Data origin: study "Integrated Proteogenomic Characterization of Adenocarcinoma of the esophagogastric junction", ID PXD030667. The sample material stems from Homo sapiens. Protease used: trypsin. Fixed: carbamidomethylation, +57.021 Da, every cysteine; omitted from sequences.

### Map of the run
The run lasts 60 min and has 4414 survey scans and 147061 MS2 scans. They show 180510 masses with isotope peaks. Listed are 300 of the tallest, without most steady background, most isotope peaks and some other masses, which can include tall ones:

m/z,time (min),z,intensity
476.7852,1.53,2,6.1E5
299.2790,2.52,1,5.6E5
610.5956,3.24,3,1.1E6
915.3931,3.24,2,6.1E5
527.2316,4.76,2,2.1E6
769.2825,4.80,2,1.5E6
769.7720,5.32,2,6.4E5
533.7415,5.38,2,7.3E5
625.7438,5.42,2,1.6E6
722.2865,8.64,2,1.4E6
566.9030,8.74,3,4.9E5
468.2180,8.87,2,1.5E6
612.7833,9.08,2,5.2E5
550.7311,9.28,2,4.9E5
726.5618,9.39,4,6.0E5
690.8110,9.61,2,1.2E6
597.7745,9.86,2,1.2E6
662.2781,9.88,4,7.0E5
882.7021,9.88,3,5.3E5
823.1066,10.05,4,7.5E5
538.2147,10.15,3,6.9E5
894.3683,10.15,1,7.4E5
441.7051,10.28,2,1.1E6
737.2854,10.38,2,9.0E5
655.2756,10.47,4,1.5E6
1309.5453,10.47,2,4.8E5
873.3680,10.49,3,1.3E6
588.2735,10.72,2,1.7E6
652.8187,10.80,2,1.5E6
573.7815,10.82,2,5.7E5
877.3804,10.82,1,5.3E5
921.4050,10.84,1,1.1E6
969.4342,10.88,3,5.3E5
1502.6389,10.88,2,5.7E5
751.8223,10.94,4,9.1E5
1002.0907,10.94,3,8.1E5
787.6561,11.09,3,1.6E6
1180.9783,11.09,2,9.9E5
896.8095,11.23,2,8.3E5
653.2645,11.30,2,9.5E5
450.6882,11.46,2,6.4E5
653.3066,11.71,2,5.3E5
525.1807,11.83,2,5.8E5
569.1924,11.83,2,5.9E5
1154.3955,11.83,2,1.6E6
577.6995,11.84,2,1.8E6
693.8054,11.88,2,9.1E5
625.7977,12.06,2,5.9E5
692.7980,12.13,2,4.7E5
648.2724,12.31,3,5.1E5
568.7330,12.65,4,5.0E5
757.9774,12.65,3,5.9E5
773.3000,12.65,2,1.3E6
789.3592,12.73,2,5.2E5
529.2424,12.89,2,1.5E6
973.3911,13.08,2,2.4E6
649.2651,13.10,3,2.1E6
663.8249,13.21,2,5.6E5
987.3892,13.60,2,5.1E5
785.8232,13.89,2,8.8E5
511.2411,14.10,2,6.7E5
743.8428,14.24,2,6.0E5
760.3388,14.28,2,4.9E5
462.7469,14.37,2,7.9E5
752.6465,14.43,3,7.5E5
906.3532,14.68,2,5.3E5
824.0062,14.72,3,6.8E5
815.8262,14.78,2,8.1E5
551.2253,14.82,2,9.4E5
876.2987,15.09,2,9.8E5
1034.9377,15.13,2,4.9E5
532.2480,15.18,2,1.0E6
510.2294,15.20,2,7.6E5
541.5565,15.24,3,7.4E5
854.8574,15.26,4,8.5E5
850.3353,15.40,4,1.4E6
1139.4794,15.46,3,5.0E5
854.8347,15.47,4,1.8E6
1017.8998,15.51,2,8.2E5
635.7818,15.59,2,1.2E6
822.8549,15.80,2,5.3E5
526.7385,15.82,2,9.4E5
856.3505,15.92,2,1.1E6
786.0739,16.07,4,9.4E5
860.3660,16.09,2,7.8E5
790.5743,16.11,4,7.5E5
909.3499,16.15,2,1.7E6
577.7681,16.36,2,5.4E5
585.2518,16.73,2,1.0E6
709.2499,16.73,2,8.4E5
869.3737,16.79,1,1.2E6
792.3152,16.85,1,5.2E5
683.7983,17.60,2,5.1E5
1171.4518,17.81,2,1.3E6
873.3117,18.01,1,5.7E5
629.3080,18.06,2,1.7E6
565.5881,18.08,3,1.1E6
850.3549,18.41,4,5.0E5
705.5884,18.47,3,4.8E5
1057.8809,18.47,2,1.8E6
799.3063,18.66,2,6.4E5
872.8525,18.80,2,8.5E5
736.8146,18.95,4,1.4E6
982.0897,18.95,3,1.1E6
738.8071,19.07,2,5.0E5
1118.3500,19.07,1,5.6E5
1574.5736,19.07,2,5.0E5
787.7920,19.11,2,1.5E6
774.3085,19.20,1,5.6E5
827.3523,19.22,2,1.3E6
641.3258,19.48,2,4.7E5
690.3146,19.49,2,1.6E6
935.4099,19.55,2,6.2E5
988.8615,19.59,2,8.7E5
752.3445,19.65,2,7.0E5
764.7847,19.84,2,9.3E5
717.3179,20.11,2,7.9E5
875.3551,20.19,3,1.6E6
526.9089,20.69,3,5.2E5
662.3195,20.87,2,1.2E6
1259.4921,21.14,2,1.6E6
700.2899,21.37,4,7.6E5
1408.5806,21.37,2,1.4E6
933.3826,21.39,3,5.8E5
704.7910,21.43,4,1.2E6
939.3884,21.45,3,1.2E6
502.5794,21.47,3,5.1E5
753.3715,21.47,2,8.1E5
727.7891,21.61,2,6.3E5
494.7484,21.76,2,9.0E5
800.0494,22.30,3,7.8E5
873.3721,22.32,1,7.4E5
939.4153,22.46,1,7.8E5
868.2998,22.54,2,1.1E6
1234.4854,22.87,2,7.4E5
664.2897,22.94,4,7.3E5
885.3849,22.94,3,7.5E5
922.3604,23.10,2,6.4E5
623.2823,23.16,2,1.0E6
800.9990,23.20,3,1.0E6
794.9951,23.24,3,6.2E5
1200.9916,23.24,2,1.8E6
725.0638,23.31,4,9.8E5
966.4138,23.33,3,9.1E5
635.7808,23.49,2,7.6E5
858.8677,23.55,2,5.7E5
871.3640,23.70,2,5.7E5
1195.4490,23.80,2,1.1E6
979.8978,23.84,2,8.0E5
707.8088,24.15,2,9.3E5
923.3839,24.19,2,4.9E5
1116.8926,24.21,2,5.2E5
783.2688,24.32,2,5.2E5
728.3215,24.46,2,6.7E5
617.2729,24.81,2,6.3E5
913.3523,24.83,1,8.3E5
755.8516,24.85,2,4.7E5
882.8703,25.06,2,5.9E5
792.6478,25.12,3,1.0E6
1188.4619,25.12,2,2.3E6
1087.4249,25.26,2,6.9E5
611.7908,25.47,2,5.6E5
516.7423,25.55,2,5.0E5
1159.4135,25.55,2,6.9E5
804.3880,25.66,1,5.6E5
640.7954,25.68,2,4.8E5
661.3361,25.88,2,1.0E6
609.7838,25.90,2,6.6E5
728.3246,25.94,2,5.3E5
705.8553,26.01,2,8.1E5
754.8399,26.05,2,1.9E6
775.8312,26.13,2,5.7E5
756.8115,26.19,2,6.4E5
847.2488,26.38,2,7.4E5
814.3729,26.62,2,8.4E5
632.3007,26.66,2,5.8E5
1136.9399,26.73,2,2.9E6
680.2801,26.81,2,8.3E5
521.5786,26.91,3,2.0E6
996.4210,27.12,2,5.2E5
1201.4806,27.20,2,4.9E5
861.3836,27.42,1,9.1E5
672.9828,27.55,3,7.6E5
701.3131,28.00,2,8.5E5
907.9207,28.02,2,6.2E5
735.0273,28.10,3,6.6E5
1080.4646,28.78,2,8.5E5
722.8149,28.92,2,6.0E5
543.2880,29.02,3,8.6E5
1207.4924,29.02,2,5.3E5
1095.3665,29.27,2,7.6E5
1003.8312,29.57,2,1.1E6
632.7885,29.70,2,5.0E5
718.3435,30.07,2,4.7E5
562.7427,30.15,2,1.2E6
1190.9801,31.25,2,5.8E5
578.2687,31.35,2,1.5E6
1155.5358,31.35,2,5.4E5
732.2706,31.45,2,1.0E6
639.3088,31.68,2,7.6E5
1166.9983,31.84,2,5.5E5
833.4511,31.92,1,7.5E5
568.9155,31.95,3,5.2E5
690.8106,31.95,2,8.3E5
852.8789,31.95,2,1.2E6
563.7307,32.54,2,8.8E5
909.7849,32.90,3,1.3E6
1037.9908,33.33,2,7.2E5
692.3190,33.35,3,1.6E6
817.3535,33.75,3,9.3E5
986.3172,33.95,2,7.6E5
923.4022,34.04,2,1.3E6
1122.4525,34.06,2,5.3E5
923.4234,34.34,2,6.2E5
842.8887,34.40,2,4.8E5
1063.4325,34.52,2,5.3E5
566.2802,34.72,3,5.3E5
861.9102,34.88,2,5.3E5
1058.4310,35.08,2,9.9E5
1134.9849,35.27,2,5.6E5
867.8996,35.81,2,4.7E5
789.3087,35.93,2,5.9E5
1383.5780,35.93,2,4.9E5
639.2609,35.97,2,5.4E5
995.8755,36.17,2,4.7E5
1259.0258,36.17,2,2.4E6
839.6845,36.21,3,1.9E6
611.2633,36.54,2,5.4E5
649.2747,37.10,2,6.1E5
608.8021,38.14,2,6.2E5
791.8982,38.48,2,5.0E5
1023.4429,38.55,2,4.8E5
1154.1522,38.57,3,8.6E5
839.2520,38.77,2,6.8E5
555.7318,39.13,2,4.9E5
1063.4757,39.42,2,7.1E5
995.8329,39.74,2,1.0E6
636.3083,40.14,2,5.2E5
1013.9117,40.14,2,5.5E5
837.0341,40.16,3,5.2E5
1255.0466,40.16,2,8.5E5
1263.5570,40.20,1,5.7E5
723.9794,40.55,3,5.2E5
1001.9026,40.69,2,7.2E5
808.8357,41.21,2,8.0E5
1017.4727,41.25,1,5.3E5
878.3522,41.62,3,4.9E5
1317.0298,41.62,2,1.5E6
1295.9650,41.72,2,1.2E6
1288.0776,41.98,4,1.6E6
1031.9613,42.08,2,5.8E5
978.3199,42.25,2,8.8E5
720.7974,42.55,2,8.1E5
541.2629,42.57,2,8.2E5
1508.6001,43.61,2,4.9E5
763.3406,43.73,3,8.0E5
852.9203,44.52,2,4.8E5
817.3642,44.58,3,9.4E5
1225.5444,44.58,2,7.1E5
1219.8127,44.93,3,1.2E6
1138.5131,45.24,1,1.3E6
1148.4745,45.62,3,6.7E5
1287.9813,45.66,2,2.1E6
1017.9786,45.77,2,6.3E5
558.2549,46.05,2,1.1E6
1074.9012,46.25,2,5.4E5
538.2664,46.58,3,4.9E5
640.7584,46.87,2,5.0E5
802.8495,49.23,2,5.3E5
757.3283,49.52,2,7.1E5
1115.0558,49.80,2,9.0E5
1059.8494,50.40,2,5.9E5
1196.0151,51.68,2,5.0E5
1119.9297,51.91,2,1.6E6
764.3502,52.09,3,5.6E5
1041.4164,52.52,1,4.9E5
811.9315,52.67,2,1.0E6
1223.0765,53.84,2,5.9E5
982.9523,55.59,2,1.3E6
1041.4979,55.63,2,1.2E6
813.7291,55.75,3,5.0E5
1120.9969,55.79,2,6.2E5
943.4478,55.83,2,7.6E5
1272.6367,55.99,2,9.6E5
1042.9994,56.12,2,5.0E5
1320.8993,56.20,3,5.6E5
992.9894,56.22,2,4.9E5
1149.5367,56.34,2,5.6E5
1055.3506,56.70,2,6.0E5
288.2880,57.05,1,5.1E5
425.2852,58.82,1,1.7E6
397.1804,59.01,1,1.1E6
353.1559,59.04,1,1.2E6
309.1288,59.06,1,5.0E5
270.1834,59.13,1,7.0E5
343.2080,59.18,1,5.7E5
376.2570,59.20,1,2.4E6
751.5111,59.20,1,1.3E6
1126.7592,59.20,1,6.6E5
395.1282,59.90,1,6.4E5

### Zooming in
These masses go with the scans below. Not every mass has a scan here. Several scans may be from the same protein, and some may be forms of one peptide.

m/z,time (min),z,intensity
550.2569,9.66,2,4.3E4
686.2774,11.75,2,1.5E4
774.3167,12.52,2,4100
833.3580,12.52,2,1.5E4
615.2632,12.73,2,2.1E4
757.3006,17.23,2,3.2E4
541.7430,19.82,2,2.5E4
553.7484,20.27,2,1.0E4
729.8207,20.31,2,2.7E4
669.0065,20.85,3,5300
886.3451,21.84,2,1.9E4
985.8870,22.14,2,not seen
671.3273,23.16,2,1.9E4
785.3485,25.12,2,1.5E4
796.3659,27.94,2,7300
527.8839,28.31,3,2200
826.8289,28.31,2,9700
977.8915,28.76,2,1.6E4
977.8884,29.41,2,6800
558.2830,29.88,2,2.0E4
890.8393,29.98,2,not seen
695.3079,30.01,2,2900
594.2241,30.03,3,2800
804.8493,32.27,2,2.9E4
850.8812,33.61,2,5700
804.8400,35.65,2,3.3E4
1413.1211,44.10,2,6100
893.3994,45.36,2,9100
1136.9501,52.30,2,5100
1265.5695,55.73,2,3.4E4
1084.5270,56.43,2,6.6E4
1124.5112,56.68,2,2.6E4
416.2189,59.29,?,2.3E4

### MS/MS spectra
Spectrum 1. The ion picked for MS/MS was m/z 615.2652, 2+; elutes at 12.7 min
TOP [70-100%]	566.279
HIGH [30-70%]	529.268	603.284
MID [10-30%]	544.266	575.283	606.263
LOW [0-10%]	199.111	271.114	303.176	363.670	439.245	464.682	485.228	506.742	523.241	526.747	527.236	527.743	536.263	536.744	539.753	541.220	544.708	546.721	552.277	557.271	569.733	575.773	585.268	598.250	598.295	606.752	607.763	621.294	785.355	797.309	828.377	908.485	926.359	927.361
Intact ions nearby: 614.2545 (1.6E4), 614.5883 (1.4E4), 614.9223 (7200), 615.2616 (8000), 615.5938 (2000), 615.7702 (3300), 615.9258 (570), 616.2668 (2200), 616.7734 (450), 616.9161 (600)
Ranked matches:
  FRETS[Phospho]PEQR, almost certain, 98%
Protein: Desmin (DES, P17661)
Interpreted peaks: 303.176 [y2], 529.268 [y4], 566.279 [parent-H3PO4 2+], 598.295 [y5-H3PO4], 603.284 [b5-H3PO4], 606.263 [parent-H2O 2+], 606.752 [parent-NH3 2+], 797.309 [y6], 828.377 [y7-H3PO4], 926.359 [y7], 927.361 [b7]

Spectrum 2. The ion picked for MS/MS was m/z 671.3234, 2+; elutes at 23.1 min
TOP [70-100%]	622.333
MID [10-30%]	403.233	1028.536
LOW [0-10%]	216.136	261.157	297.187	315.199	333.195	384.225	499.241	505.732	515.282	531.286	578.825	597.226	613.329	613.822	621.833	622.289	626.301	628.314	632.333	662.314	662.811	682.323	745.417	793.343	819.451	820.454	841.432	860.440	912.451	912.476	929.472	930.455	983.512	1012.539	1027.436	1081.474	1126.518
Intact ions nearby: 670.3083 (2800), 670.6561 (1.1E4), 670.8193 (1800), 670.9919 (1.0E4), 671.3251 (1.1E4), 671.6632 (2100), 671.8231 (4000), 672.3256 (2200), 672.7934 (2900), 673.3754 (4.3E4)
Ranked matches:
  SKVS[Phospho]DLTQAANK, almost certain, 99%
Protein: Desmin (DES, P17661)
Interpreted peaks: 216.136 [b2], 261.157 [y2], 297.187 [b3-H2O], 315.199 [b3], 384.225 [b4-H3PO4], 403.233 [y4], 505.732 [b9 2+], 531.286 [y5], 578.825 [y11-H3PO4 2+], 597.226 [b5], 622.333 [parent-H3PO4 2+], 632.333 [y6], 662.314 [parent-H2O 2+], 662.811 [parent-NH3 2+], 745.417 [y7], 793.343 [b7-H2O], 841.432 [b8-H3PO4], 860.440 [y8], 912.476 [b9-H3PO4], 929.472 [y9-H3PO4], 983.512 [b10-H3PO4], 1027.436 [y9], 1028.536 [y10-H3PO4], 1081.474 [b10], 1126.518 [y10]

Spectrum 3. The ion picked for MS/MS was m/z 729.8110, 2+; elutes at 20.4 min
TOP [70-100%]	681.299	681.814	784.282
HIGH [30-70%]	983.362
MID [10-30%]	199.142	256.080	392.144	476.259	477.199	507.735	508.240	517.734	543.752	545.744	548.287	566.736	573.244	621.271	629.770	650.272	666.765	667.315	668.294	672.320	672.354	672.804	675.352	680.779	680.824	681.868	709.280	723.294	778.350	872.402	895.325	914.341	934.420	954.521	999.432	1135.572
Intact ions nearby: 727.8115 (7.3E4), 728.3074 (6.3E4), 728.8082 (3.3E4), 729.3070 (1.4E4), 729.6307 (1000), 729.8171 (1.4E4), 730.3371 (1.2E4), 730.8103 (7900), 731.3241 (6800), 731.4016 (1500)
Ranked matches: none found

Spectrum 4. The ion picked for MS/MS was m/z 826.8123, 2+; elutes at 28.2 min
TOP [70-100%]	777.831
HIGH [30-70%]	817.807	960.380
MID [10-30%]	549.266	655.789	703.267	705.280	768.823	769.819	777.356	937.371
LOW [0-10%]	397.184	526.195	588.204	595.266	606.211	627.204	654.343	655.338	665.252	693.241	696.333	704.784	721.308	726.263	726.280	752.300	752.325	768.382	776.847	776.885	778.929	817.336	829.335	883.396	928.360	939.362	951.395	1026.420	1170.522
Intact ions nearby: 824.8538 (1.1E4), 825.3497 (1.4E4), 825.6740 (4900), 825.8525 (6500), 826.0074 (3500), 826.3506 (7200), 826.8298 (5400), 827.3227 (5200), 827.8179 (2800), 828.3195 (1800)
Ranked matches:
  EDAS[Phospho]PLPHVCCCK, highly likely, 90%
Protein: tRNA-splicing endonuclease subunit Sen2 (TSEN2, Q8NCE0)
Interpreted peaks: 595.266 [b6-H3PO4], 627.204 [y4], 655.789 [y11-H3PO4 2+], 665.252 [a6], 693.241 [b6], 704.784 [y11 2+], 726.280 [y5], 777.831 [parent-H3PO4 2+], 817.807 [parent-H2O 2+], 960.380 [y7], 1026.420 [b9], 1170.522 [y9]

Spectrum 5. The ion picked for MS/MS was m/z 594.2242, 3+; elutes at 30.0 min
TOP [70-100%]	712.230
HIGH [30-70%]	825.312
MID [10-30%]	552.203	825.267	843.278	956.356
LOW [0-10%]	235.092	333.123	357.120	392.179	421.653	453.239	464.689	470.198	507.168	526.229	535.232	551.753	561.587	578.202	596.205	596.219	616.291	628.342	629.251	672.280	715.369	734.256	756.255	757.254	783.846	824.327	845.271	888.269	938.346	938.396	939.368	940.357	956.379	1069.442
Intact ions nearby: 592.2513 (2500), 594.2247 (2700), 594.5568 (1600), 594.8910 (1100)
Ranked matches:
  RGS[Phospho]GSACSLLCCCGR, highly likely, 85%
  RGSGS[Phospho]ACSLLCCCGR, less likely, 15%
Protein: Mucolipin-1 (MCOLN1, Q9GZU1)
Interpreted peaks (best match): 392.179 [y3], 507.168 [b5-H2O], 526.229 [b10-H2O 2+], 535.232 [b10 2+], 552.203 [y4], 578.202 [b6-H2O], 596.219 [b6], 672.280 [y11 2+], 712.230 [y5], 756.255 [b7], 825.267 [b8-H2O], 825.312 [y6], 843.278 [b8], 938.346 [b9-H2O], 938.396 [y7], 956.356 [b9], 1069.442 [b10]

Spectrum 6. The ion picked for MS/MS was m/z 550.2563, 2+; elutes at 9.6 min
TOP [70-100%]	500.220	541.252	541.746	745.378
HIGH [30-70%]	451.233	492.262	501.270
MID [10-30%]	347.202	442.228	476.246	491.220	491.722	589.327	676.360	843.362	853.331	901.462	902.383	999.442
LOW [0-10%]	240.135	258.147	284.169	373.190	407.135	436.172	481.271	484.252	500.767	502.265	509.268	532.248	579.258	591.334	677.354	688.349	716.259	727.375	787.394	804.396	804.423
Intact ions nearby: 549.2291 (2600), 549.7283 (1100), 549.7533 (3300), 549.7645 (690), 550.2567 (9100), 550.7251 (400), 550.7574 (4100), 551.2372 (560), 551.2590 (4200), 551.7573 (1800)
Ranked matches:
  QKS[Phospho]SLEATR, almost certain, 98%
Protein: Microtubule-actin cross-linking factor 1, isoforms 1/2/3/4/5 (MACF1, Q9UPN3)
Interpreted peaks: 240.135 [b2-NH3], 347.202 [y3], 373.190 [y7-H3PO4 2+], 407.135 [b3-NH3], 476.246 [y4], 501.270 [parent-H3PO4 2+], 541.252 [parent-H2O 2+], 541.746 [parent-NH3 2+], 589.327 [y5], 676.360 [y6], 745.378 [y7-H3PO4], 843.362 [y7]

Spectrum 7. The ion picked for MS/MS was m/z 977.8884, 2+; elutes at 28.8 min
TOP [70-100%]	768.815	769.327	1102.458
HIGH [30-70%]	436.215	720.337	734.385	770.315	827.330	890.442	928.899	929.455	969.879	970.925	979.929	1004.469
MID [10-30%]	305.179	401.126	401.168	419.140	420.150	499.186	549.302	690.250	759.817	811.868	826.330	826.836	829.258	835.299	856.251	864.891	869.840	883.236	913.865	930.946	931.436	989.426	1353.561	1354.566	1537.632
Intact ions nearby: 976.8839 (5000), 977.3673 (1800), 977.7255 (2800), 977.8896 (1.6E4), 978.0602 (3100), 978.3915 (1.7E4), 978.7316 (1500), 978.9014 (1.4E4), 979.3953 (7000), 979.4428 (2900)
Ranked matches:
  ESSDPSSYNSS[Phospho]GQLMASK, more likely than not, 65%
  ESSDPSSYNS[Phospho]SGQLMASK, less likely, 35%
Protein: Proteinase-activated receptor 1 (F2R, P25116)
Interpreted peaks (best match): 305.179 [y3], 401.126 [b4-H2O], 419.140 [b4], 436.215 [y4], 549.302 [y5], 690.250 [b7], 734.385 [y7], 759.817 [y14-H2O 2+], 768.815 [y14 2+], 826.330 [y15 2+], 826.836 [y15 2+ iso1], 835.299 [b8-H2O], 869.840 [y16 2+], 890.442 [y9-H3PO4], 928.899 [parent-H3PO4 2+], 1004.469 [y10-H3PO4], 1102.458 [y10]

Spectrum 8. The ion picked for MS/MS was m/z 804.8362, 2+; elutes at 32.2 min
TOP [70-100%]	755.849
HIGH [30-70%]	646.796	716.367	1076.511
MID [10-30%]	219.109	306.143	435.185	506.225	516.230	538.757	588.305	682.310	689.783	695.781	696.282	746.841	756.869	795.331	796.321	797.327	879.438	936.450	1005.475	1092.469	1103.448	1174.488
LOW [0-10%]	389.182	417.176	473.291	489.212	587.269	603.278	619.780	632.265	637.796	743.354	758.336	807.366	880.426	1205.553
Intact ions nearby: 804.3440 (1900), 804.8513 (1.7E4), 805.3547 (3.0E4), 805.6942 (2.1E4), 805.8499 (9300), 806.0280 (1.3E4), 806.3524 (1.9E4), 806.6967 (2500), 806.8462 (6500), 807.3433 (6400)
Ranked matches:
  FASEAS[Phospho]GYQDNIAR, almost certain, 99%
Protein: Desmin (DES, P17661)
Interpreted peaks: 219.109 [b2], 306.143 [b3], 417.176 [b4-H2O], 435.185 [b4], 473.291 [y4], 506.225 [b5], 538.757 [y10-H3PO4 2+], 588.305 [y5], 603.278 [y11-H3PO4 2+], 632.265 [b7-H3PO4], 646.796 [y12-H3PO4 2+], 682.310 [y13-H3PO4 2+], 695.781 [y12 2+], 696.282 [y12 2+ iso1], 716.367 [y6], 755.849 [parent-H3PO4 2+], 795.331 [b8-H3PO4], 796.321 [parent-NH3 2+], 879.438 [y7], 936.450 [y8], 1005.475 [y9-H3PO4], 1076.511 [y10-H3PO4], 1103.448 [y9], 1174.488 [y10], 1205.553 [y11-H3PO4]

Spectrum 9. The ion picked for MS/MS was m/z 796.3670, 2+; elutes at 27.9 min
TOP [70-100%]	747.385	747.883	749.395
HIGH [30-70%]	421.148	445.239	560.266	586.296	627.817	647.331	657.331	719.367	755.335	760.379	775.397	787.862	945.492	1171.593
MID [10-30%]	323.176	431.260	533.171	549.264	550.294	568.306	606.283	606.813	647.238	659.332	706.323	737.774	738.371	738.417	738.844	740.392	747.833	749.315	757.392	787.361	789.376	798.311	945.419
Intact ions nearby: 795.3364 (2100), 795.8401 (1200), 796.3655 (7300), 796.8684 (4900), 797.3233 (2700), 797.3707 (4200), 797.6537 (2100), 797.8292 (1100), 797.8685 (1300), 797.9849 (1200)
Ranked matches:
  [Gln->pyro-Glu]-QKT[Phospho]PEGLQESANVK, almost certain, 99%
Protein: Microtubule-actin cross-linking factor 1, isoforms 1/2/3/4/5 (MACF1, Q9UPN3)
Interpreted peaks: 323.176 [b3-H3PO4], 421.148 [b3], 431.260 [y4], 549.264 [b5-H3PO4], 586.296 [y11 2+], 606.283 [b6-H3PO4], 627.817 [y12-H3PO4 2+], 647.238 [b5], 647.331 [y6], 719.367 [b7-H3PO4], 747.385 [parent-H3PO4 2+], 747.883 [parent-H3PO4 2+ iso1], 757.392 [y7-H2O], 775.397 [y7], 787.361 [parent-H2O 2+], 787.862 [parent-NH3 2+], 945.419 [b8], 945.492 [y9], 1171.593 [y11]

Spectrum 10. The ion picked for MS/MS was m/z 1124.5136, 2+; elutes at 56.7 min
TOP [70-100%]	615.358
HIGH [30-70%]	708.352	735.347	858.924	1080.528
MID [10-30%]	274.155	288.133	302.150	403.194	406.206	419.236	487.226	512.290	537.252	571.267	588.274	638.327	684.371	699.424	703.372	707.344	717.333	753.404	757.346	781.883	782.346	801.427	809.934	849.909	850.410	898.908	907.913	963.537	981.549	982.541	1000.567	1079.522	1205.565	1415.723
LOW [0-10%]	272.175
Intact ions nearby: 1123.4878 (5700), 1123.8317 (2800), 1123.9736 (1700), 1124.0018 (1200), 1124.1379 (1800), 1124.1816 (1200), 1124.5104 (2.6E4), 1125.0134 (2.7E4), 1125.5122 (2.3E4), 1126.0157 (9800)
Ranked matches:
  TFGGAPGFPLGS[Phospho]PLSS[Phospho]PVFPR, highly likely, 90%
Protein: Desmin (DES, P17661)
Interpreted peaks: 272.175 [y2], 288.133 [b3-H2O], 302.150 [int. PGF], 419.236 [y3], 588.274 [b7], 615.358 [y5], 684.371 [y6-H3PO4], 707.344 [a8], 708.352 [y13-H3PO4 2+], 717.333 [b8-H2O], 735.347 [b8], 757.346 [y13 2+], 781.883 [y14-H3PO4 2+], 782.346 [y6], 858.924 [y16-H3PO4 2+], 898.908 [y16-H2O 2+], 907.913 [y16 2+], 981.549 [y9-H3PO4], 1079.522 [y9], 1205.565 [y11-H3PO4], 1415.723 [y13-H3PO4]

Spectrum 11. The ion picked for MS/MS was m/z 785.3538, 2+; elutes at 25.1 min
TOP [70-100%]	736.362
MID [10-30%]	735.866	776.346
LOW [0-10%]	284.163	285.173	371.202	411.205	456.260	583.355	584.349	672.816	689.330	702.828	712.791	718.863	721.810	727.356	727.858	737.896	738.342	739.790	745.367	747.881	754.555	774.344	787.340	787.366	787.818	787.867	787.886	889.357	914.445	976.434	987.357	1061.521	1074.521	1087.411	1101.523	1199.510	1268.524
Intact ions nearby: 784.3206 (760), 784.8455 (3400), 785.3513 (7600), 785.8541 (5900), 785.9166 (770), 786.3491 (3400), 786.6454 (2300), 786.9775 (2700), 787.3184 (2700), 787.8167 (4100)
Ranked matches:
  RQGS[Phospho]FSEDVISHK, highly likely, 90%
Protein: Microtubule-actin cross-linking factor 1, isoforms 1/2/3/4/5 (MACF1, Q9UPN3)
Interpreted peaks: 371.202 [y3], 411.205 [b4-H3PO4], 583.355 [y5], 736.362 [parent-H3PO4 2+], 774.344 [b7-H3PO4], 776.346 [parent-H2O 2+], 914.445 [y8], 987.357 [b8], 1061.521 [y9], 1101.523 [b10-H3PO4], 1199.510 [b10], 1268.524 [b11-H2O]

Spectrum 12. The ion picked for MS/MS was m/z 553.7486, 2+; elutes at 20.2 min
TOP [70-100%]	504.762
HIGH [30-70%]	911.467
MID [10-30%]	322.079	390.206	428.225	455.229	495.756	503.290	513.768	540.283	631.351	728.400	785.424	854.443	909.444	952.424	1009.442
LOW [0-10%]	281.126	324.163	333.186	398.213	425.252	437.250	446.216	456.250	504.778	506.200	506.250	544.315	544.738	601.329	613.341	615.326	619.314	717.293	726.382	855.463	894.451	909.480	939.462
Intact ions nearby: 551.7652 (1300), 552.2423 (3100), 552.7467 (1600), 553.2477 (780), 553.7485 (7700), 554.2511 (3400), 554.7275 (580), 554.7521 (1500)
Ranked matches:
  PGS[Phospho]GPQLGTGR, almost certain, 99%
Protein: PDZ domain-containing protein GIPC1 (GIPC1, O14908)
Interpreted peaks: 281.126 [b4-H3PO4], 322.079 [b3], 333.186 [y3], 390.206 [y4], 503.290 [y5], 504.762 [parent-H3PO4 2+], 544.738 [parent-H2O 2+], 613.341 [y6-H2O], 619.314 [b7-H3PO4], 631.351 [y6], 717.293 [b7], 728.400 [y7], 785.424 [y8], 854.443 [y9-H3PO4], 911.467 [y10-H3PO4], 952.424 [y9], 1009.442 [y10]

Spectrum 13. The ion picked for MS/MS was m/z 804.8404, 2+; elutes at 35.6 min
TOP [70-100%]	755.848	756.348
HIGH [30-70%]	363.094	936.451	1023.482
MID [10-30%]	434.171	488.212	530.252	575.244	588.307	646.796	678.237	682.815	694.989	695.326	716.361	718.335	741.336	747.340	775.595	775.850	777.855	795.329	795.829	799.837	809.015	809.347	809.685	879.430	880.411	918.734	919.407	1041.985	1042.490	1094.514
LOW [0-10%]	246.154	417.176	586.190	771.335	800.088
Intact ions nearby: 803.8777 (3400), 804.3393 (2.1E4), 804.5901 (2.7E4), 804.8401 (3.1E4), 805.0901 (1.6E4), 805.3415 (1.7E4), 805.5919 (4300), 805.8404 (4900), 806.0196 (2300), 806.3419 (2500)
The same precursor as scan 8, but 3 min later. A modification may sit on another residue here, which would move the fragments between the two sites. Recurring here: scan 8's y5, y6, y7 and y8.
Ranked matches:
  FAS[Phospho]EASGYQDNIAR, almost certain, 99%
Protein: Desmin (DES, P17661)
Interpreted peaks: 246.154 [y2], 417.176 [b4-H3PO4], 488.212 [b5-H3PO4], 575.244 [b6-H3PO4], 586.190 [b5], 588.307 [y5], 646.796 [y12-H3PO4 2+], 716.361 [y6], 755.848 [parent-H3PO4 2+], 756.348 [parent-H3PO4 2+ iso1], 795.329 [b8-H3PO4], 795.829 [parent-H2O 2+], 879.430 [y7], 936.451 [y8], 1023.482 [y9], 1094.514 [y10]

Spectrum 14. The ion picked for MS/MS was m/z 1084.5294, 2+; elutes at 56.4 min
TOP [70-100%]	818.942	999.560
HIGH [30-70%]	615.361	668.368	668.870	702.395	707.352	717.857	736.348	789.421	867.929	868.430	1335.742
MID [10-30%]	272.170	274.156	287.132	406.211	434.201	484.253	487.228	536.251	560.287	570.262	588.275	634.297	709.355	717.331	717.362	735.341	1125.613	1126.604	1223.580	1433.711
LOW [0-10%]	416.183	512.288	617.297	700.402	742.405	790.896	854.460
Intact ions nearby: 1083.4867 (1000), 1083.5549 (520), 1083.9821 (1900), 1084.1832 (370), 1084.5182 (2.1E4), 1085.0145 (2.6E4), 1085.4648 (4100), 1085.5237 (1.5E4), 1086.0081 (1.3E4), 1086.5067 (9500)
Against scan 10, the neutral mass is about 79.97 Da lighter. Shared peaks include scan 10's b7, b8, y2 and y5. Moved by the same mass, divided by the ion's charge: that scan's y9 to 999.560, y13 2+ to 717.362, y16 2+ to 867.929.
Ranked matches:
  TFGGAPGFPLGS[Phospho]PLSSPVFPR, almost certain, 99%
Protein: Desmin (DES, P17661)
Interpreted peaks: 272.170 [y2], 434.201 [b5], 512.288 [int. PGFPL], 570.262 [b7-H2O], 588.275 [b7], 615.361 [y5], 668.368 [y13-H3PO4 2+], 668.870 [y13-H3PO4 2+ iso1], 702.395 [y6], 707.352 [a8], 717.331 [b8-H2O], 717.362 [y13 2+], 717.857 [y13 2+ iso1], 735.341 [b8], 789.421 [y7], 790.896 [y14 2+], 818.942 [y16-H3PO4 2+], 854.460 [y17-H3PO4 2+], 867.929 [y16 2+], 868.430 [y16 2+ iso1], 999.560 [y9], 1223.580 [y11], 1335.742 [y13-H3PO4], 1433.711 [y13]

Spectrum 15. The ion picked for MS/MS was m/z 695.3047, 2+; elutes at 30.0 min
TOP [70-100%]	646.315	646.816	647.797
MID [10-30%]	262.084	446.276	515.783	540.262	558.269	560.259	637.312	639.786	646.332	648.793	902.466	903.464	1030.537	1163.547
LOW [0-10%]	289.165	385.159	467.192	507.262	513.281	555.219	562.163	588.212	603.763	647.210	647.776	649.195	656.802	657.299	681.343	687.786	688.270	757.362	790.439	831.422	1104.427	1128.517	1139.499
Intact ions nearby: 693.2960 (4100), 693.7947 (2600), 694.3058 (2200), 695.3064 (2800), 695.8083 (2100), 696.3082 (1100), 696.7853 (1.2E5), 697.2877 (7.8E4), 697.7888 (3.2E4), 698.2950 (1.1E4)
Ranked matches:
  TCKPAFLS[Phospho]EEK, highly likely, 90%
Protein: Microtubule-actin cross-linking factor 1, isoforms 1/2/3/4/5 (MACF1, Q9UPN3)
Interpreted peaks: 262.084 [b2], 515.783 [y9-H3PO4 2+], 540.262 [b5-H2O], 558.269 [b5], 646.315 [parent-H3PO4 2+], 646.816 [parent-H3PO4 2+ iso1], 902.466 [y8-H3PO4], 1030.537 [y9-H3PO4], 1128.517 [y9]

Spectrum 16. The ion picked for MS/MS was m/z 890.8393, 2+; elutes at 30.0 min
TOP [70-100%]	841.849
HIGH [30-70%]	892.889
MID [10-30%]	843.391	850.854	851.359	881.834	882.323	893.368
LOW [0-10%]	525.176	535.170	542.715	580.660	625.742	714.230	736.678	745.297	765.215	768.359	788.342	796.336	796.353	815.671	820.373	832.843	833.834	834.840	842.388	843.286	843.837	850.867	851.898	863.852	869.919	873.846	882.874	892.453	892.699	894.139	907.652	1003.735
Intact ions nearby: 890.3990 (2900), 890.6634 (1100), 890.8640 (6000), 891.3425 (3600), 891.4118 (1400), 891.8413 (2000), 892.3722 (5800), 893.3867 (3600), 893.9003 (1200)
Ranked matches:
  RGSGSACS[Phospho]LLCCCGR, less likely, 25%
  RGSGS[Phospho]ACSLLCCCGR, less likely, 20%
  RGS[Phospho]GSACSLLCCCGR, less likely, 15%
  another sequence or form, about even, 40%
Protein: Mucolipin-1 (MCOLN1, Q9GZU1), if the peptide is right
Interpreted peaks (best match): 535.170 [y4-NH3], 745.297 [b8-H3PO4], 841.849 [parent-H3PO4 2+], 843.286 [b8], 881.834 [parent-H2O 2+], 882.323 [parent-NH3 2+]

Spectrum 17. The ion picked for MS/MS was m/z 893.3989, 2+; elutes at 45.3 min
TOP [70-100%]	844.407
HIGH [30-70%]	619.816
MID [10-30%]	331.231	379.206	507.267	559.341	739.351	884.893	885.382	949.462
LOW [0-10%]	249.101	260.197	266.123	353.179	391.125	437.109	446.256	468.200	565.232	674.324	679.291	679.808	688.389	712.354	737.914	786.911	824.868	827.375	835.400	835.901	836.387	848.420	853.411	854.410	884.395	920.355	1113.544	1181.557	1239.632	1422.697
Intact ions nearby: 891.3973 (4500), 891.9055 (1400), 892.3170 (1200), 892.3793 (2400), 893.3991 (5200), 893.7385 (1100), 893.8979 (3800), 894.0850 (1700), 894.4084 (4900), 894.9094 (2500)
Ranked matches:
  HQIQS[Phospho]YTCEIDALK, almost certain, 98%
Protein: Desmin (DES, P17661)
Interpreted peaks: 249.101 [b2-NH3], 260.197 [y2], 266.123 [b2], 331.231 [y3], 379.206 [b3], 391.125 [int. TCE], 446.256 [y4], 507.267 [b4], 559.341 [y5], 565.232 [b9-H3PO4 2+], 679.291 [b11-H3PO4 2+], 688.389 [y6], 739.351 [b6-H3PO4], 824.868 [y13 2+], 844.407 [parent-H3PO4 2+], 848.420 [y7], 884.395 [parent-H2O 2+], 884.893 [parent-NH3 2+], 920.355 [b7-H2O], 949.462 [y8], 1181.557 [y10-H3PO4], 1422.697 [y12-H3PO4]

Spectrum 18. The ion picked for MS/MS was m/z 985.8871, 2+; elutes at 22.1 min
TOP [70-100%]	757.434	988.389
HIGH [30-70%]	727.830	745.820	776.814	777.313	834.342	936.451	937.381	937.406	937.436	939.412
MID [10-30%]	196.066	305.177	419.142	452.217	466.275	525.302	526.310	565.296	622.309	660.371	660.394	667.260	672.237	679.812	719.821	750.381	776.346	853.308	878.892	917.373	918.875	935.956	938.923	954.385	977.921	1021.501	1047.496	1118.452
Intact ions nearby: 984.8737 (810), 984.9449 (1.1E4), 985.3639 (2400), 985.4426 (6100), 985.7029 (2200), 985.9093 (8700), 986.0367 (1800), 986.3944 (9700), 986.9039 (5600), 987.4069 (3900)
Ranked matches:
  ESSDPSSYNSS[Phospho]GQLM[Oxidation]ASK, more likely than not, 80%
  ESSDPSSYNS[Phospho]SGQLM[Oxidation]ASK, less likely, 10%
Protein: Proteinase-activated receptor 1 (F2R, P25116)
Interpreted peaks (best match): 305.177 [y3], 419.142 [b4], 452.217 [y4], 565.296 [y5], 672.237 [b7-H2O], 727.830 [y14-H3PO4 2+], 750.381 [y7], 776.814 [y14 2+], 777.313 [y14 2+ iso1], 834.342 [y15 2+], 853.308 [b8], 917.373 [y8], 1118.452 [y10]

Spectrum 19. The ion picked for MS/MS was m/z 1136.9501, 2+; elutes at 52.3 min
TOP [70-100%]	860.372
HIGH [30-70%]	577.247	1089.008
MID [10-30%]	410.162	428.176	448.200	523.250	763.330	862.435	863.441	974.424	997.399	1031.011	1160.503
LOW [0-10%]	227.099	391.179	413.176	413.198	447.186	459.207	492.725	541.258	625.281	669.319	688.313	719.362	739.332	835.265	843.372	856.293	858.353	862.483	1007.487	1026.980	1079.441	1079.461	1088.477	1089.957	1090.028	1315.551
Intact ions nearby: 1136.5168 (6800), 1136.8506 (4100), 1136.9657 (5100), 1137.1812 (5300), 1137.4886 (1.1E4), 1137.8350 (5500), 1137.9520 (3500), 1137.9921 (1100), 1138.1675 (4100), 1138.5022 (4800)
Ranked matches:
  EQSTLES[Phospho]EEWNPWEGDEK, highly likely, 85%
  another sequence or form, less likely, 15%
Protein: Ribitol-5-phosphate xylosyltransferase 1 (RXYLT1, Q9Y2B1)
Interpreted peaks: 391.179 [y3], 428.176 [b4-H2O], 448.200 [y4], 541.258 [b5-H2O], 577.247 [y5], 688.313 [b6], 763.330 [y6], 860.372 [y7], 974.424 [y8], 1160.503 [y9], 1315.551 [b11-H3PO4]

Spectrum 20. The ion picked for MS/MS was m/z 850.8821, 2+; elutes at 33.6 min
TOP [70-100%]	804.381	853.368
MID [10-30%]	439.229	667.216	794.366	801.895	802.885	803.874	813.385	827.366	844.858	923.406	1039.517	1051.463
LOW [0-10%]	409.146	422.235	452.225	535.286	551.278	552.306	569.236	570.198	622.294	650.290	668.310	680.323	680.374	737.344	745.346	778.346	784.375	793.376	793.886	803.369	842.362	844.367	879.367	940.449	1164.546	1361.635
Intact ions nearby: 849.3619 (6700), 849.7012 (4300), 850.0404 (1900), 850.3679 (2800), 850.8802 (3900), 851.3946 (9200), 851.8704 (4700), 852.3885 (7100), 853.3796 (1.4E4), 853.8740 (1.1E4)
Ranked matches:
  LQS[Phospho]QLQENEEFQK, almost certain, 99%
Protein: Microtubule-actin cross-linking factor 1, isoforms 1/2/3/4/5 (MACF1, Q9UPN3)
Interpreted peaks: 409.146 [b3], 422.235 [y3], 439.229 [b4-H3PO4], 551.278 [y4], 552.306 [b5-H3PO4], 622.294 [a5], 650.290 [b5], 680.323 [y5], 680.374 [b6-H3PO4], 745.346 [y12-H3PO4 2+], 778.346 [b6], 794.366 [y6], 801.895 [parent-H3PO4 2+], 842.362 [parent-NH3 2+], 923.406 [y7], 1051.463 [y8], 1164.546 [y9], 1361.635 [y11-H3PO4]

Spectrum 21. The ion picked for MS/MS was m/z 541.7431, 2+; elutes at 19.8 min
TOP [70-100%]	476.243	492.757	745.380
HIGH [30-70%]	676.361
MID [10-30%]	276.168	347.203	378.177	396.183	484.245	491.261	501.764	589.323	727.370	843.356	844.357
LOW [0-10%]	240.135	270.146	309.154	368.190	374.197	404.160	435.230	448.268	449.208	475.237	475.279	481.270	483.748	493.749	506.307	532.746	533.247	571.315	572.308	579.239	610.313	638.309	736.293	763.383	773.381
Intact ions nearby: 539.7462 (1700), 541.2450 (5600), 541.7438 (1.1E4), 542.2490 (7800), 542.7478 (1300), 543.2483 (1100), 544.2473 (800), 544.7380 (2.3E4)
Relative to scan 6, this peptide measures about 17.03 Da lighter. Shared peaks include scan 6's y3, y4, y5, y6 and y7.
Ranked matches:
  [Gln->pyro-Glu]-QKS[Phospho]SLEATR, almost certain, 98%
Protein: Microtubule-actin cross-linking factor 1, isoforms 1/2/3/4/5 (MACF1, Q9UPN3)
Interpreted peaks: 240.135 [b2], 276.168 [y2], 309.154 [b3-H3PO4], 347.203 [y3], 396.183 [b4-H3PO4], 476.243 [y4], 492.757 [parent-H3PO4 2+], 532.746 [parent-H2O 2+], 571.315 [y5-H2O], 572.308 [y5-NH3], 589.323 [y5], 638.309 [b6-H3PO4], 676.361 [y6], 736.293 [b6], 745.380 [y7-H3PO4], 843.356 [y7]

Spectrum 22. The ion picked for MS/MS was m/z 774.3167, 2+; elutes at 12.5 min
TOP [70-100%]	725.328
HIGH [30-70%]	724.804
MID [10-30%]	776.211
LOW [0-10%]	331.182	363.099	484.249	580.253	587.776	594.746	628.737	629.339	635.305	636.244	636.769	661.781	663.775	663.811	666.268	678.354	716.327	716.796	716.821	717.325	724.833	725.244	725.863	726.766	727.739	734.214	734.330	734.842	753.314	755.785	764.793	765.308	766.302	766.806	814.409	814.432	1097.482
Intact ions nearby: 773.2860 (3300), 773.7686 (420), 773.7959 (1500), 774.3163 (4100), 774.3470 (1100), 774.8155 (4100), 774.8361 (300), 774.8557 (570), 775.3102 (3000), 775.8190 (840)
Ranked matches:
  KYS[Phospho]CDHNTSLSR, about even, 55%
  another sequence or form, about even, 45%
Protein: Microtubule-actin cross-linking factor 1, isoforms 1/2/3/4/5 (MACF1, Q9UPN3), if the peptide is right
Interpreted peaks: 628.737 [y10 2+], 636.244 [b5-H3PO4], 725.328 [parent-H3PO4 2+], 734.214 [b5], 765.308 [parent-H2O 2+], 814.409 [y7]

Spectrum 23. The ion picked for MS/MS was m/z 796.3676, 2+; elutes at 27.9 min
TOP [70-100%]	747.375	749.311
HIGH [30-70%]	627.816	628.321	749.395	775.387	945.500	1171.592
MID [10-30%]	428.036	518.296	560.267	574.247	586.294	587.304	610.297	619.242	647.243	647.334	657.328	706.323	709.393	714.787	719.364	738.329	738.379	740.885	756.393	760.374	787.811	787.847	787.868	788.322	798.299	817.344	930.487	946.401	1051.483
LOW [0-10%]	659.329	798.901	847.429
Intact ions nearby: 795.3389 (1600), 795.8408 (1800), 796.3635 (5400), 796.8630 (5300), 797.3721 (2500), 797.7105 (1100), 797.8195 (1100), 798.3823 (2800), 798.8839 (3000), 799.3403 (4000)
The same precursor as scan 9 and at about the same time. The peaks in common include that scan's b5, y6, y7, y9, y11 and y11 2+.
Ranked matches:
  [Gln->pyro-Glu]-QKT[Phospho]PEGLQESANVK, highly likely, 90%
Protein: Microtubule-actin cross-linking factor 1, isoforms 1/2/3/4/5 (MACF1, Q9UPN3)
Interpreted peaks: 518.296 [y5], 586.294 [y11 2+], 619.242 [a5], 627.816 [y12-H3PO4 2+], 628.321 [y12-H3PO4 2+ iso1], 647.243 [b5], 647.334 [y6], 719.364 [b7-H3PO4], 747.375 [parent-H3PO4 2+], 775.387 [y7], 787.868 [parent-NH3 2+], 817.344 [b7], 847.429 [b8-H3PO4], 945.500 [y9], 1171.592 [y11]

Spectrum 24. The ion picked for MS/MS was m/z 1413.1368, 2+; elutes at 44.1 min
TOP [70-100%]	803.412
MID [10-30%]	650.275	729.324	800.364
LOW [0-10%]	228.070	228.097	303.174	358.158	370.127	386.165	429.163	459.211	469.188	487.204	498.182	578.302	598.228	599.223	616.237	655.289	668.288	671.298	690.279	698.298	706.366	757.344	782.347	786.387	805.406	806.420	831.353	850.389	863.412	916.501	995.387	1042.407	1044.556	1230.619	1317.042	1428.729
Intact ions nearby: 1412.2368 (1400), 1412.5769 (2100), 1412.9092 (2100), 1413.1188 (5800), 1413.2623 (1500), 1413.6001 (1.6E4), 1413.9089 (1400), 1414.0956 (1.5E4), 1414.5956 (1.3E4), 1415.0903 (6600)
Ranked matches:
  EVEEELATSGGQS[Phospho]PTGEQIPQFQQR, more likely than not, 80%
  EVEEELATS[Phospho]GGQSPTGEQIPQFQQR, less likely, 10%
  EVEEELAT[Phospho]SGGQSPTGEQIPQFQQR, less likely, 5%
Protein: Microtubule-actin cross-linking factor 1, isoforms 1/2/3/4/5 (MACF1, Q9UPN3)
Interpreted peaks (best match): 303.174 [y2], 358.158 [b3], 469.188 [b4-H2O], 487.204 [b4], 578.302 [y4], 598.228 [b5-H2O], 616.237 [b5], 706.366 [y5], 729.324 [b6], 782.347 [b7-H2O], 786.387 [y6-NH3], 800.364 [b7], 803.412 [y6], 916.501 [y7], 1044.556 [y8], 1230.619 [y10], 1428.729 [y12]

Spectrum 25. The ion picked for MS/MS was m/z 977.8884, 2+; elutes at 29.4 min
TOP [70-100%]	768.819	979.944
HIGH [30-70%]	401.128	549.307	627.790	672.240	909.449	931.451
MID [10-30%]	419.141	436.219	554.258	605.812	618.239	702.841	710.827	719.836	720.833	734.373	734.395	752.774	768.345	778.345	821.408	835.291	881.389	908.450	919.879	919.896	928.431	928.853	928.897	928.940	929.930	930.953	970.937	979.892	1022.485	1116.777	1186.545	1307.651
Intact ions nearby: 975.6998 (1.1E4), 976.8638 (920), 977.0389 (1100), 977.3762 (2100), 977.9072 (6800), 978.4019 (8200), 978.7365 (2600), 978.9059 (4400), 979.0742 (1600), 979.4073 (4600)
Ranked matches:
  ESSDPSS[Phospho]YNSSGQLMASK, more likely than not, 70%
  ESSDPS[Phospho]SYNSSGQLMASK, less likely, 25%
Protein: Proteinase-activated receptor 1 (F2R, P25116)
Interpreted peaks (best match): 401.128 [b4-H2O], 419.141 [b4], 436.219 [y4], 549.307 [y5], 627.790 [y12-H3PO4 2+], 672.240 [b7-H3PO4], 719.836 [y14-H3PO4 2+], 734.395 [y7], 768.819 [y14 2+], 821.408 [y8], 908.450 [y9], 928.897 [parent-H3PO4 2+], 1022.485 [y10]

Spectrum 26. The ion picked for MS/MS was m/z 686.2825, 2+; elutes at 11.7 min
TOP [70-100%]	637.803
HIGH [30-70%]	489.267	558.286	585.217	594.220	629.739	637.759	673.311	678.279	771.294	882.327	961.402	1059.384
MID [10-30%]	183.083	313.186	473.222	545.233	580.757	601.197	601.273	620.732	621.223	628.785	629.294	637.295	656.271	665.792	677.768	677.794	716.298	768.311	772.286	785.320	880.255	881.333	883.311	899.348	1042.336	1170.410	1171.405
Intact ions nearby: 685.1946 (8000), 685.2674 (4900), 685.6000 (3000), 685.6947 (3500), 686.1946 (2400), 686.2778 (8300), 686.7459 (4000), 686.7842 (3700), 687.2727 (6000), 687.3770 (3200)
Ranked matches:
  IAQCQDS[Phospho]PTSGK, highly likely, 90%
Protein: Mucolipin-1 (MCOLN1, Q9GZU1)
Interpreted peaks: 313.186 [b3], 473.222 [b4], 489.267 [y5], 545.233 [y10-H3PO4 2+], 558.286 [y6-H3PO4], 580.757 [y11-H3PO4 2+], 585.217 [y10-H2O 2+], 594.220 [y10 2+], 601.273 [b5], 620.732 [y11-H2O 2+], 621.223 [y11-NH3 2+], 629.739 [y11 2+], 637.295 [parent-H3PO4 2+], 656.271 [y6], 673.311 [y7-H3PO4], 677.768 [parent-NH3 2+], 716.298 [b6], 771.294 [y7], 785.320 [b7-H3PO4], 881.333 [y8-H2O], 882.327 [y8-NH3], 883.311 [b7], 899.348 [y8], 961.402 [y9-H3PO4], 1042.336 [y9-NH3], 1059.384 [y9], 1170.410 [y10-NH3], 1171.405 [y10-NH3 iso1]

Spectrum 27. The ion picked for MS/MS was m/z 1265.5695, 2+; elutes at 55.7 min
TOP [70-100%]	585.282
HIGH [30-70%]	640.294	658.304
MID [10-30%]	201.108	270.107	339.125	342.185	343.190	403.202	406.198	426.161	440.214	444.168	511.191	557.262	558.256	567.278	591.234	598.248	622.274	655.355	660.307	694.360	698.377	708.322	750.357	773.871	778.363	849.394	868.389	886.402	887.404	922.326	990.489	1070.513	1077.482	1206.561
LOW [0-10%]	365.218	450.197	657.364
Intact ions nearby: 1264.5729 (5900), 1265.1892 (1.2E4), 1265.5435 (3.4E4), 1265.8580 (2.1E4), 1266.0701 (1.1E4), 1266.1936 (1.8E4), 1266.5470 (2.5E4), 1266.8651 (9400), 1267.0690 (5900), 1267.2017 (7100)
Ranked matches:
  LSSTADT[Phospho]PMLAGVSEYELPEDPK, about even, 45%
  LSS[Phospho]TADTPMLAGVSEYELPEDPK, less likely, 20%
  LS[Phospho]STADTPMLAGVSEYELPEDPK, less likely, 15%
  LSST[Phospho]ADTPMLAGVSEYELPEDPK, less likely, 10%
Protein: Fibroblast growth factor receptor 2 (FGFR2, P21802)
Interpreted peaks (best match): 342.185 [int. PML], 406.198 [int. YEL], 557.262 [b6-H2O], 567.278 [y5-H2O], 585.282 [y5], 658.304 [b7-H3PO4], 698.377 [y6], 773.871 [y14 2+], 886.402 [b9-H3PO4], 990.489 [y8], 1070.513 [b11-H3PO4], 1206.561 [y10]

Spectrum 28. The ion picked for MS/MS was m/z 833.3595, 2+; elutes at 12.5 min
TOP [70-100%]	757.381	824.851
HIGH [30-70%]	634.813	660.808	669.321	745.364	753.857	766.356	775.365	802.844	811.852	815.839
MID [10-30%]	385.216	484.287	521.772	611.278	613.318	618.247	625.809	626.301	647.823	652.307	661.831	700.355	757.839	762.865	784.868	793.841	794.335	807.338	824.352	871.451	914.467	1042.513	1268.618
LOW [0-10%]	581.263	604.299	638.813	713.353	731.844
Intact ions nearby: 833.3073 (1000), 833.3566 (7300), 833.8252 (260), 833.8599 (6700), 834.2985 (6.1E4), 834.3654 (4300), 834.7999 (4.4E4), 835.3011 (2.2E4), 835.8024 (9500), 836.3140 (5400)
Ranked matches:
  ET[Phospho]SPEQ[Deamidated]RGSEVHTK, about even, 55%
  another sequence or form, about even, 45%
Protein: Desmin (DES, P17661), if the peptide is right
Interpreted peaks: 385.216 [y3], 484.287 [y4], 521.772 [y9 2+], 625.809 [y11-H2O 2+], 626.301 [y11-NH3 2+], 634.813 [y11 2+], 669.321 [y12-H2O 2+], 700.355 [y6], 757.381 [y7], 824.352 [parent-H2O 2+], 824.851 [parent-NH3 2+], 1042.513 [y9], 1268.618 [y11]

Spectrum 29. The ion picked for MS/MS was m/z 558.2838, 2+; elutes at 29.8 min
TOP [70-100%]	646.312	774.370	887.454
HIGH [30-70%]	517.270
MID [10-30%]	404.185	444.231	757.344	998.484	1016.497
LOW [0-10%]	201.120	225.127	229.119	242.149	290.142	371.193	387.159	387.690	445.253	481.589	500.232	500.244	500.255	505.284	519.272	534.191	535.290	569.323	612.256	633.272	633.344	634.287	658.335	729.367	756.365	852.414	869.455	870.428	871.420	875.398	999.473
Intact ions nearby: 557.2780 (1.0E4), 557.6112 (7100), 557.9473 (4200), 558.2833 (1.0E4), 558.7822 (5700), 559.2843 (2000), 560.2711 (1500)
Ranked matches:
  VELQELNDR, almost certain, 98%
Protein: Desmin (DES, P17661) (or a close relative)
Interpreted peaks: 201.120 [a2], 229.119 [b2], 242.149 [int. LQ], 290.142 [y2], 371.193 [int. ELQ], 387.159 [y3-NH3], 387.690 [y6 2+], 404.185 [y3], 444.231 [y7 2+], 500.232 [int. ELQE], 500.244 [y4-NH3], 517.270 [y4], 646.312 [y5], 756.365 [y6-H2O], 757.344 [y6-NH3], 774.370 [y6], 870.428 [y7-NH3], 887.454 [y7], 998.484 [y8-H2O], 999.473 [y8-NH3], 1016.497 [y8]

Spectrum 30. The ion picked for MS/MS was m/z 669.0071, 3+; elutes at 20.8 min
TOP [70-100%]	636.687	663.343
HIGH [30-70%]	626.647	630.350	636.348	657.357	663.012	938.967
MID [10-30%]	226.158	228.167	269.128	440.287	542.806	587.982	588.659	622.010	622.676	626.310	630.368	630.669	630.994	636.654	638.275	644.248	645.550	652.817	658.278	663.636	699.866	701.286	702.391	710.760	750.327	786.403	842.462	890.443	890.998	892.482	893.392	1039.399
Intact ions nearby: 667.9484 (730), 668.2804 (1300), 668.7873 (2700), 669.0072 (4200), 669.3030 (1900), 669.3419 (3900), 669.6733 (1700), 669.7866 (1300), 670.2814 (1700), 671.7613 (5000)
Ranked matches:
  KPLTS[Phospho]SSAAPQRPISTQR, about even, 55%
  KPLTSSSAAPQRPIS[Phospho]TQR, less likely, 15%
  KPLTSSSAAPQRPIST[Phospho]QR, less likely, 5%
  KPLTSS[Phospho]SAAPQRPISTQR, less likely, 5%
  another sequence or form, less likely, 20%
Protein: Microtubule-associated protein RP/EB family member 1 (MAPRE1, Q15691), if the peptide is right
Interpreted peaks (best match): 226.158 [b2], 440.287 [b4], 626.310 [y17 3+], 636.348 [parent-H3PO4 3+], 636.687 [parent-H3PO4 3+ iso1], 652.817 [b12 2+], 663.012 [parent-H2O 3+], 663.343 [parent-NH3 3+], 699.866 [y13 2+], 890.443 [y16 2+], 938.967 [y17 2+]

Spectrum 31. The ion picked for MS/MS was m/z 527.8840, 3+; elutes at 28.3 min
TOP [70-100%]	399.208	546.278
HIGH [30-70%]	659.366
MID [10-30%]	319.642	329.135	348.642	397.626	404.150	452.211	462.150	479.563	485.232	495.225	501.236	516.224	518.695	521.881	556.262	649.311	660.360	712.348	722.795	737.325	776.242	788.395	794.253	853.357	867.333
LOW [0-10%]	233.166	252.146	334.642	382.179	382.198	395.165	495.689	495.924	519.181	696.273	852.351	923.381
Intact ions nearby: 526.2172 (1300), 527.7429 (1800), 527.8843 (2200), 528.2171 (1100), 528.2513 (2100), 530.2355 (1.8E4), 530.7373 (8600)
Ranked matches:
  HKDS[Phospho]MDELFSHR, almost certain, 99%
Protein: Microtubule-actin cross-linking factor 1, isoforms 1/2/3/4/5 (MACF1, Q9UPN3)
Interpreted peaks: 348.642 [b6-H3PO4 2+], 382.179 [y3-NH3], 397.626 [b6 2+], 399.208 [y3], 452.211 [y7 2+], 462.150 [b7 2+], 495.225 [parent-H3PO4 3+], 518.695 [b8 2+], 521.881 [parent-H2O 3+], 546.278 [y4], 659.366 [y5], 696.273 [b6-H3PO4], 722.795 [y11 2+], 776.242 [b6-H2O], 788.395 [y6], 794.253 [b6]

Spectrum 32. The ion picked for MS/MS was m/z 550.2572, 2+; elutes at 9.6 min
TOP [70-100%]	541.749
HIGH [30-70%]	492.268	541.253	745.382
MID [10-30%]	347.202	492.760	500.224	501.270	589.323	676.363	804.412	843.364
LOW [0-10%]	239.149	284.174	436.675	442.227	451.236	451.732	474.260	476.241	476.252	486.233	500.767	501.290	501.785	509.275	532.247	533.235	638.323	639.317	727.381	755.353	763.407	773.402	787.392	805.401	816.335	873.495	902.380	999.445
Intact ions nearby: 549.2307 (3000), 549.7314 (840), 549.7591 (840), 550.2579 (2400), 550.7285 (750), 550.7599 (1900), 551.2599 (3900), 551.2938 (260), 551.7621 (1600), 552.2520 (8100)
Same precursor as scan 6 and at about the same time. The peaks in common include that scan's y3, y4, y5, y6 and y7.
Ranked matches:
  QKS[Phospho]SLEATR, highly likely, 95%
Protein: Microtubule-actin cross-linking factor 1, isoforms 1/2/3/4/5 (MACF1, Q9UPN3)
Interpreted peaks: 239.149 [b2-H2O], 347.202 [y3], 476.252 [y4], 486.233 [y8 2+], 501.270 [parent-H3PO4 2+], 541.253 [parent-H2O 2+], 541.749 [parent-NH3 2+], 589.323 [y5], 676.363 [y6], 745.382 [y7-H3PO4], 843.364 [y7], 873.495 [y8-H3PO4]

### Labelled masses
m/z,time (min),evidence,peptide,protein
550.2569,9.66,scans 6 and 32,QKS[Phospho]SLEATR,MACF1
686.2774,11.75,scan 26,IAQCQDS[Phospho]PTSGK,MCOLN1
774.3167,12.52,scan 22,KYS[Phospho]CDHNTSLSR (uncertain),"MACF1, if the peptide is right"
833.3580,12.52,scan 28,ET[Phospho]SPEQ[Deamidated]RGSEVHTK (uncertain),"DES, if the peptide is right"
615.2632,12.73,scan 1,FRETS[Phospho]PEQR,DES
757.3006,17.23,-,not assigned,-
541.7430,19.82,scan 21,[Gln->pyro-Glu]-QKS[Phospho]SLEATR,MACF1
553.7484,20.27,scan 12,PGS[Phospho]GPQLGTGR,GIPC1
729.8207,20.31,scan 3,not assigned,-
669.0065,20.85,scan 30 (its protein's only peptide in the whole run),KPLTS[Phospho]SSAAPQRPISTQR (uncertain),"MAPRE1, if the peptide is right (rests on one peptide)"
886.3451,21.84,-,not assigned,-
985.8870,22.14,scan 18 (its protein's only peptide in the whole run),ESSDPSSYNSS[Phospho]GQLM[Oxidation]ASK (site uncertain),F2R (rests on one peptide)
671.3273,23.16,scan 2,SKVS[Phospho]DLTQAANK,DES
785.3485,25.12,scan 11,RQGS[Phospho]FSEDVISHK,MACF1
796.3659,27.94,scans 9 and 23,[Gln->pyro-Glu]-QKT[Phospho]PEGLQESANVK,MACF1
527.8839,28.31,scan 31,HKDS[Phospho]MDELFSHR,MACF1
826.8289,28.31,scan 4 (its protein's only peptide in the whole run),EDAS[Phospho]PLPHVCCCK,TSEN2 (rests on one peptide)
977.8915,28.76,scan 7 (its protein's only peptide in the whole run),ESSDPSSYNSS[Phospho]GQLMASK (site uncertain),F2R (rests on one peptide)
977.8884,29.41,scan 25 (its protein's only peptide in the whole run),ESSDPSS[Phospho]YNSSGQLMASK (site uncertain),F2R (rests on one peptide)
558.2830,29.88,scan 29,VELQELNDR,DES (or a close relative)
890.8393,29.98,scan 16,RGSGSACS[Phospho]LLCCCGR (only a guess),"MCOLN1, if the peptide is right"
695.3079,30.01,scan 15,TCKPAFLS[Phospho]EEK,MACF1
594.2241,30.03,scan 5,RGS[Phospho]GSACSLLCCCGR (site uncertain),MCOLN1
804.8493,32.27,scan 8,FASEAS[Phospho]GYQDNIAR,DES
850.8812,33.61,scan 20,LQS[Phospho]QLQENEEFQK,MACF1
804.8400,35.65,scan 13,FAS[Phospho]EASGYQDNIAR,DES
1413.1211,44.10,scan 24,EVEEELATSGGQS[Phospho]PTGEQIPQFQQR (site uncertain),MACF1
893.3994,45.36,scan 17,HQIQS[Phospho]YTCEIDALK,DES
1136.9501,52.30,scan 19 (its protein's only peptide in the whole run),EQSTLES[Phospho]EEWNPWEGDEK,RXYLT1 (rests on one peptide)
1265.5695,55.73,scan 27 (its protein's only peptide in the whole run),LSSTADT[Phospho]PMLAGVSEYELPEDPK (site uncertain),FGFR2 (rests on one peptide)
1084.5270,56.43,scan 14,TFGGAPGFPLGS[Phospho]PLSSPVFPR,DES
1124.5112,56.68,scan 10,TFGGAPGFPLGS[Phospho]PLSS[Phospho]PVFPR,DES
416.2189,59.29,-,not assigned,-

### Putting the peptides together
- Scans 1, 2, 8, 10, 13, 14, 17 and 29: 6 peptides of Desmin (DES, P17661). These scans cover residues 17-37, 110-118, 298-309, 326-339, 356-369 and 428-436 of its 470 residues. 1 of the peptides could also come from a close relative. Scan 28 may belong here too.
- Scans 5 and 26: 2 peptides of Mucolipin-1 (MCOLN1, Q9GZU1). These scans cover residues 541-552 and 555-569 of its 580 residues. Scan 16 may belong here too.
- Scans 6, 9, 11, 15, 20, 21, 23, 24, 31 and 32: 7 peptides of Microtubule-actin cross-linking factor 1, isoforms 1/2/3/4/5 (MACF1, Q9UPN3). These scans cover residues 2018-2031, 2993-3003, 3924-3936, 4165-4173, 4834-4846, 5580-5604 and 5724-5735 of its 7388 residues. Scan 22 may belong here too.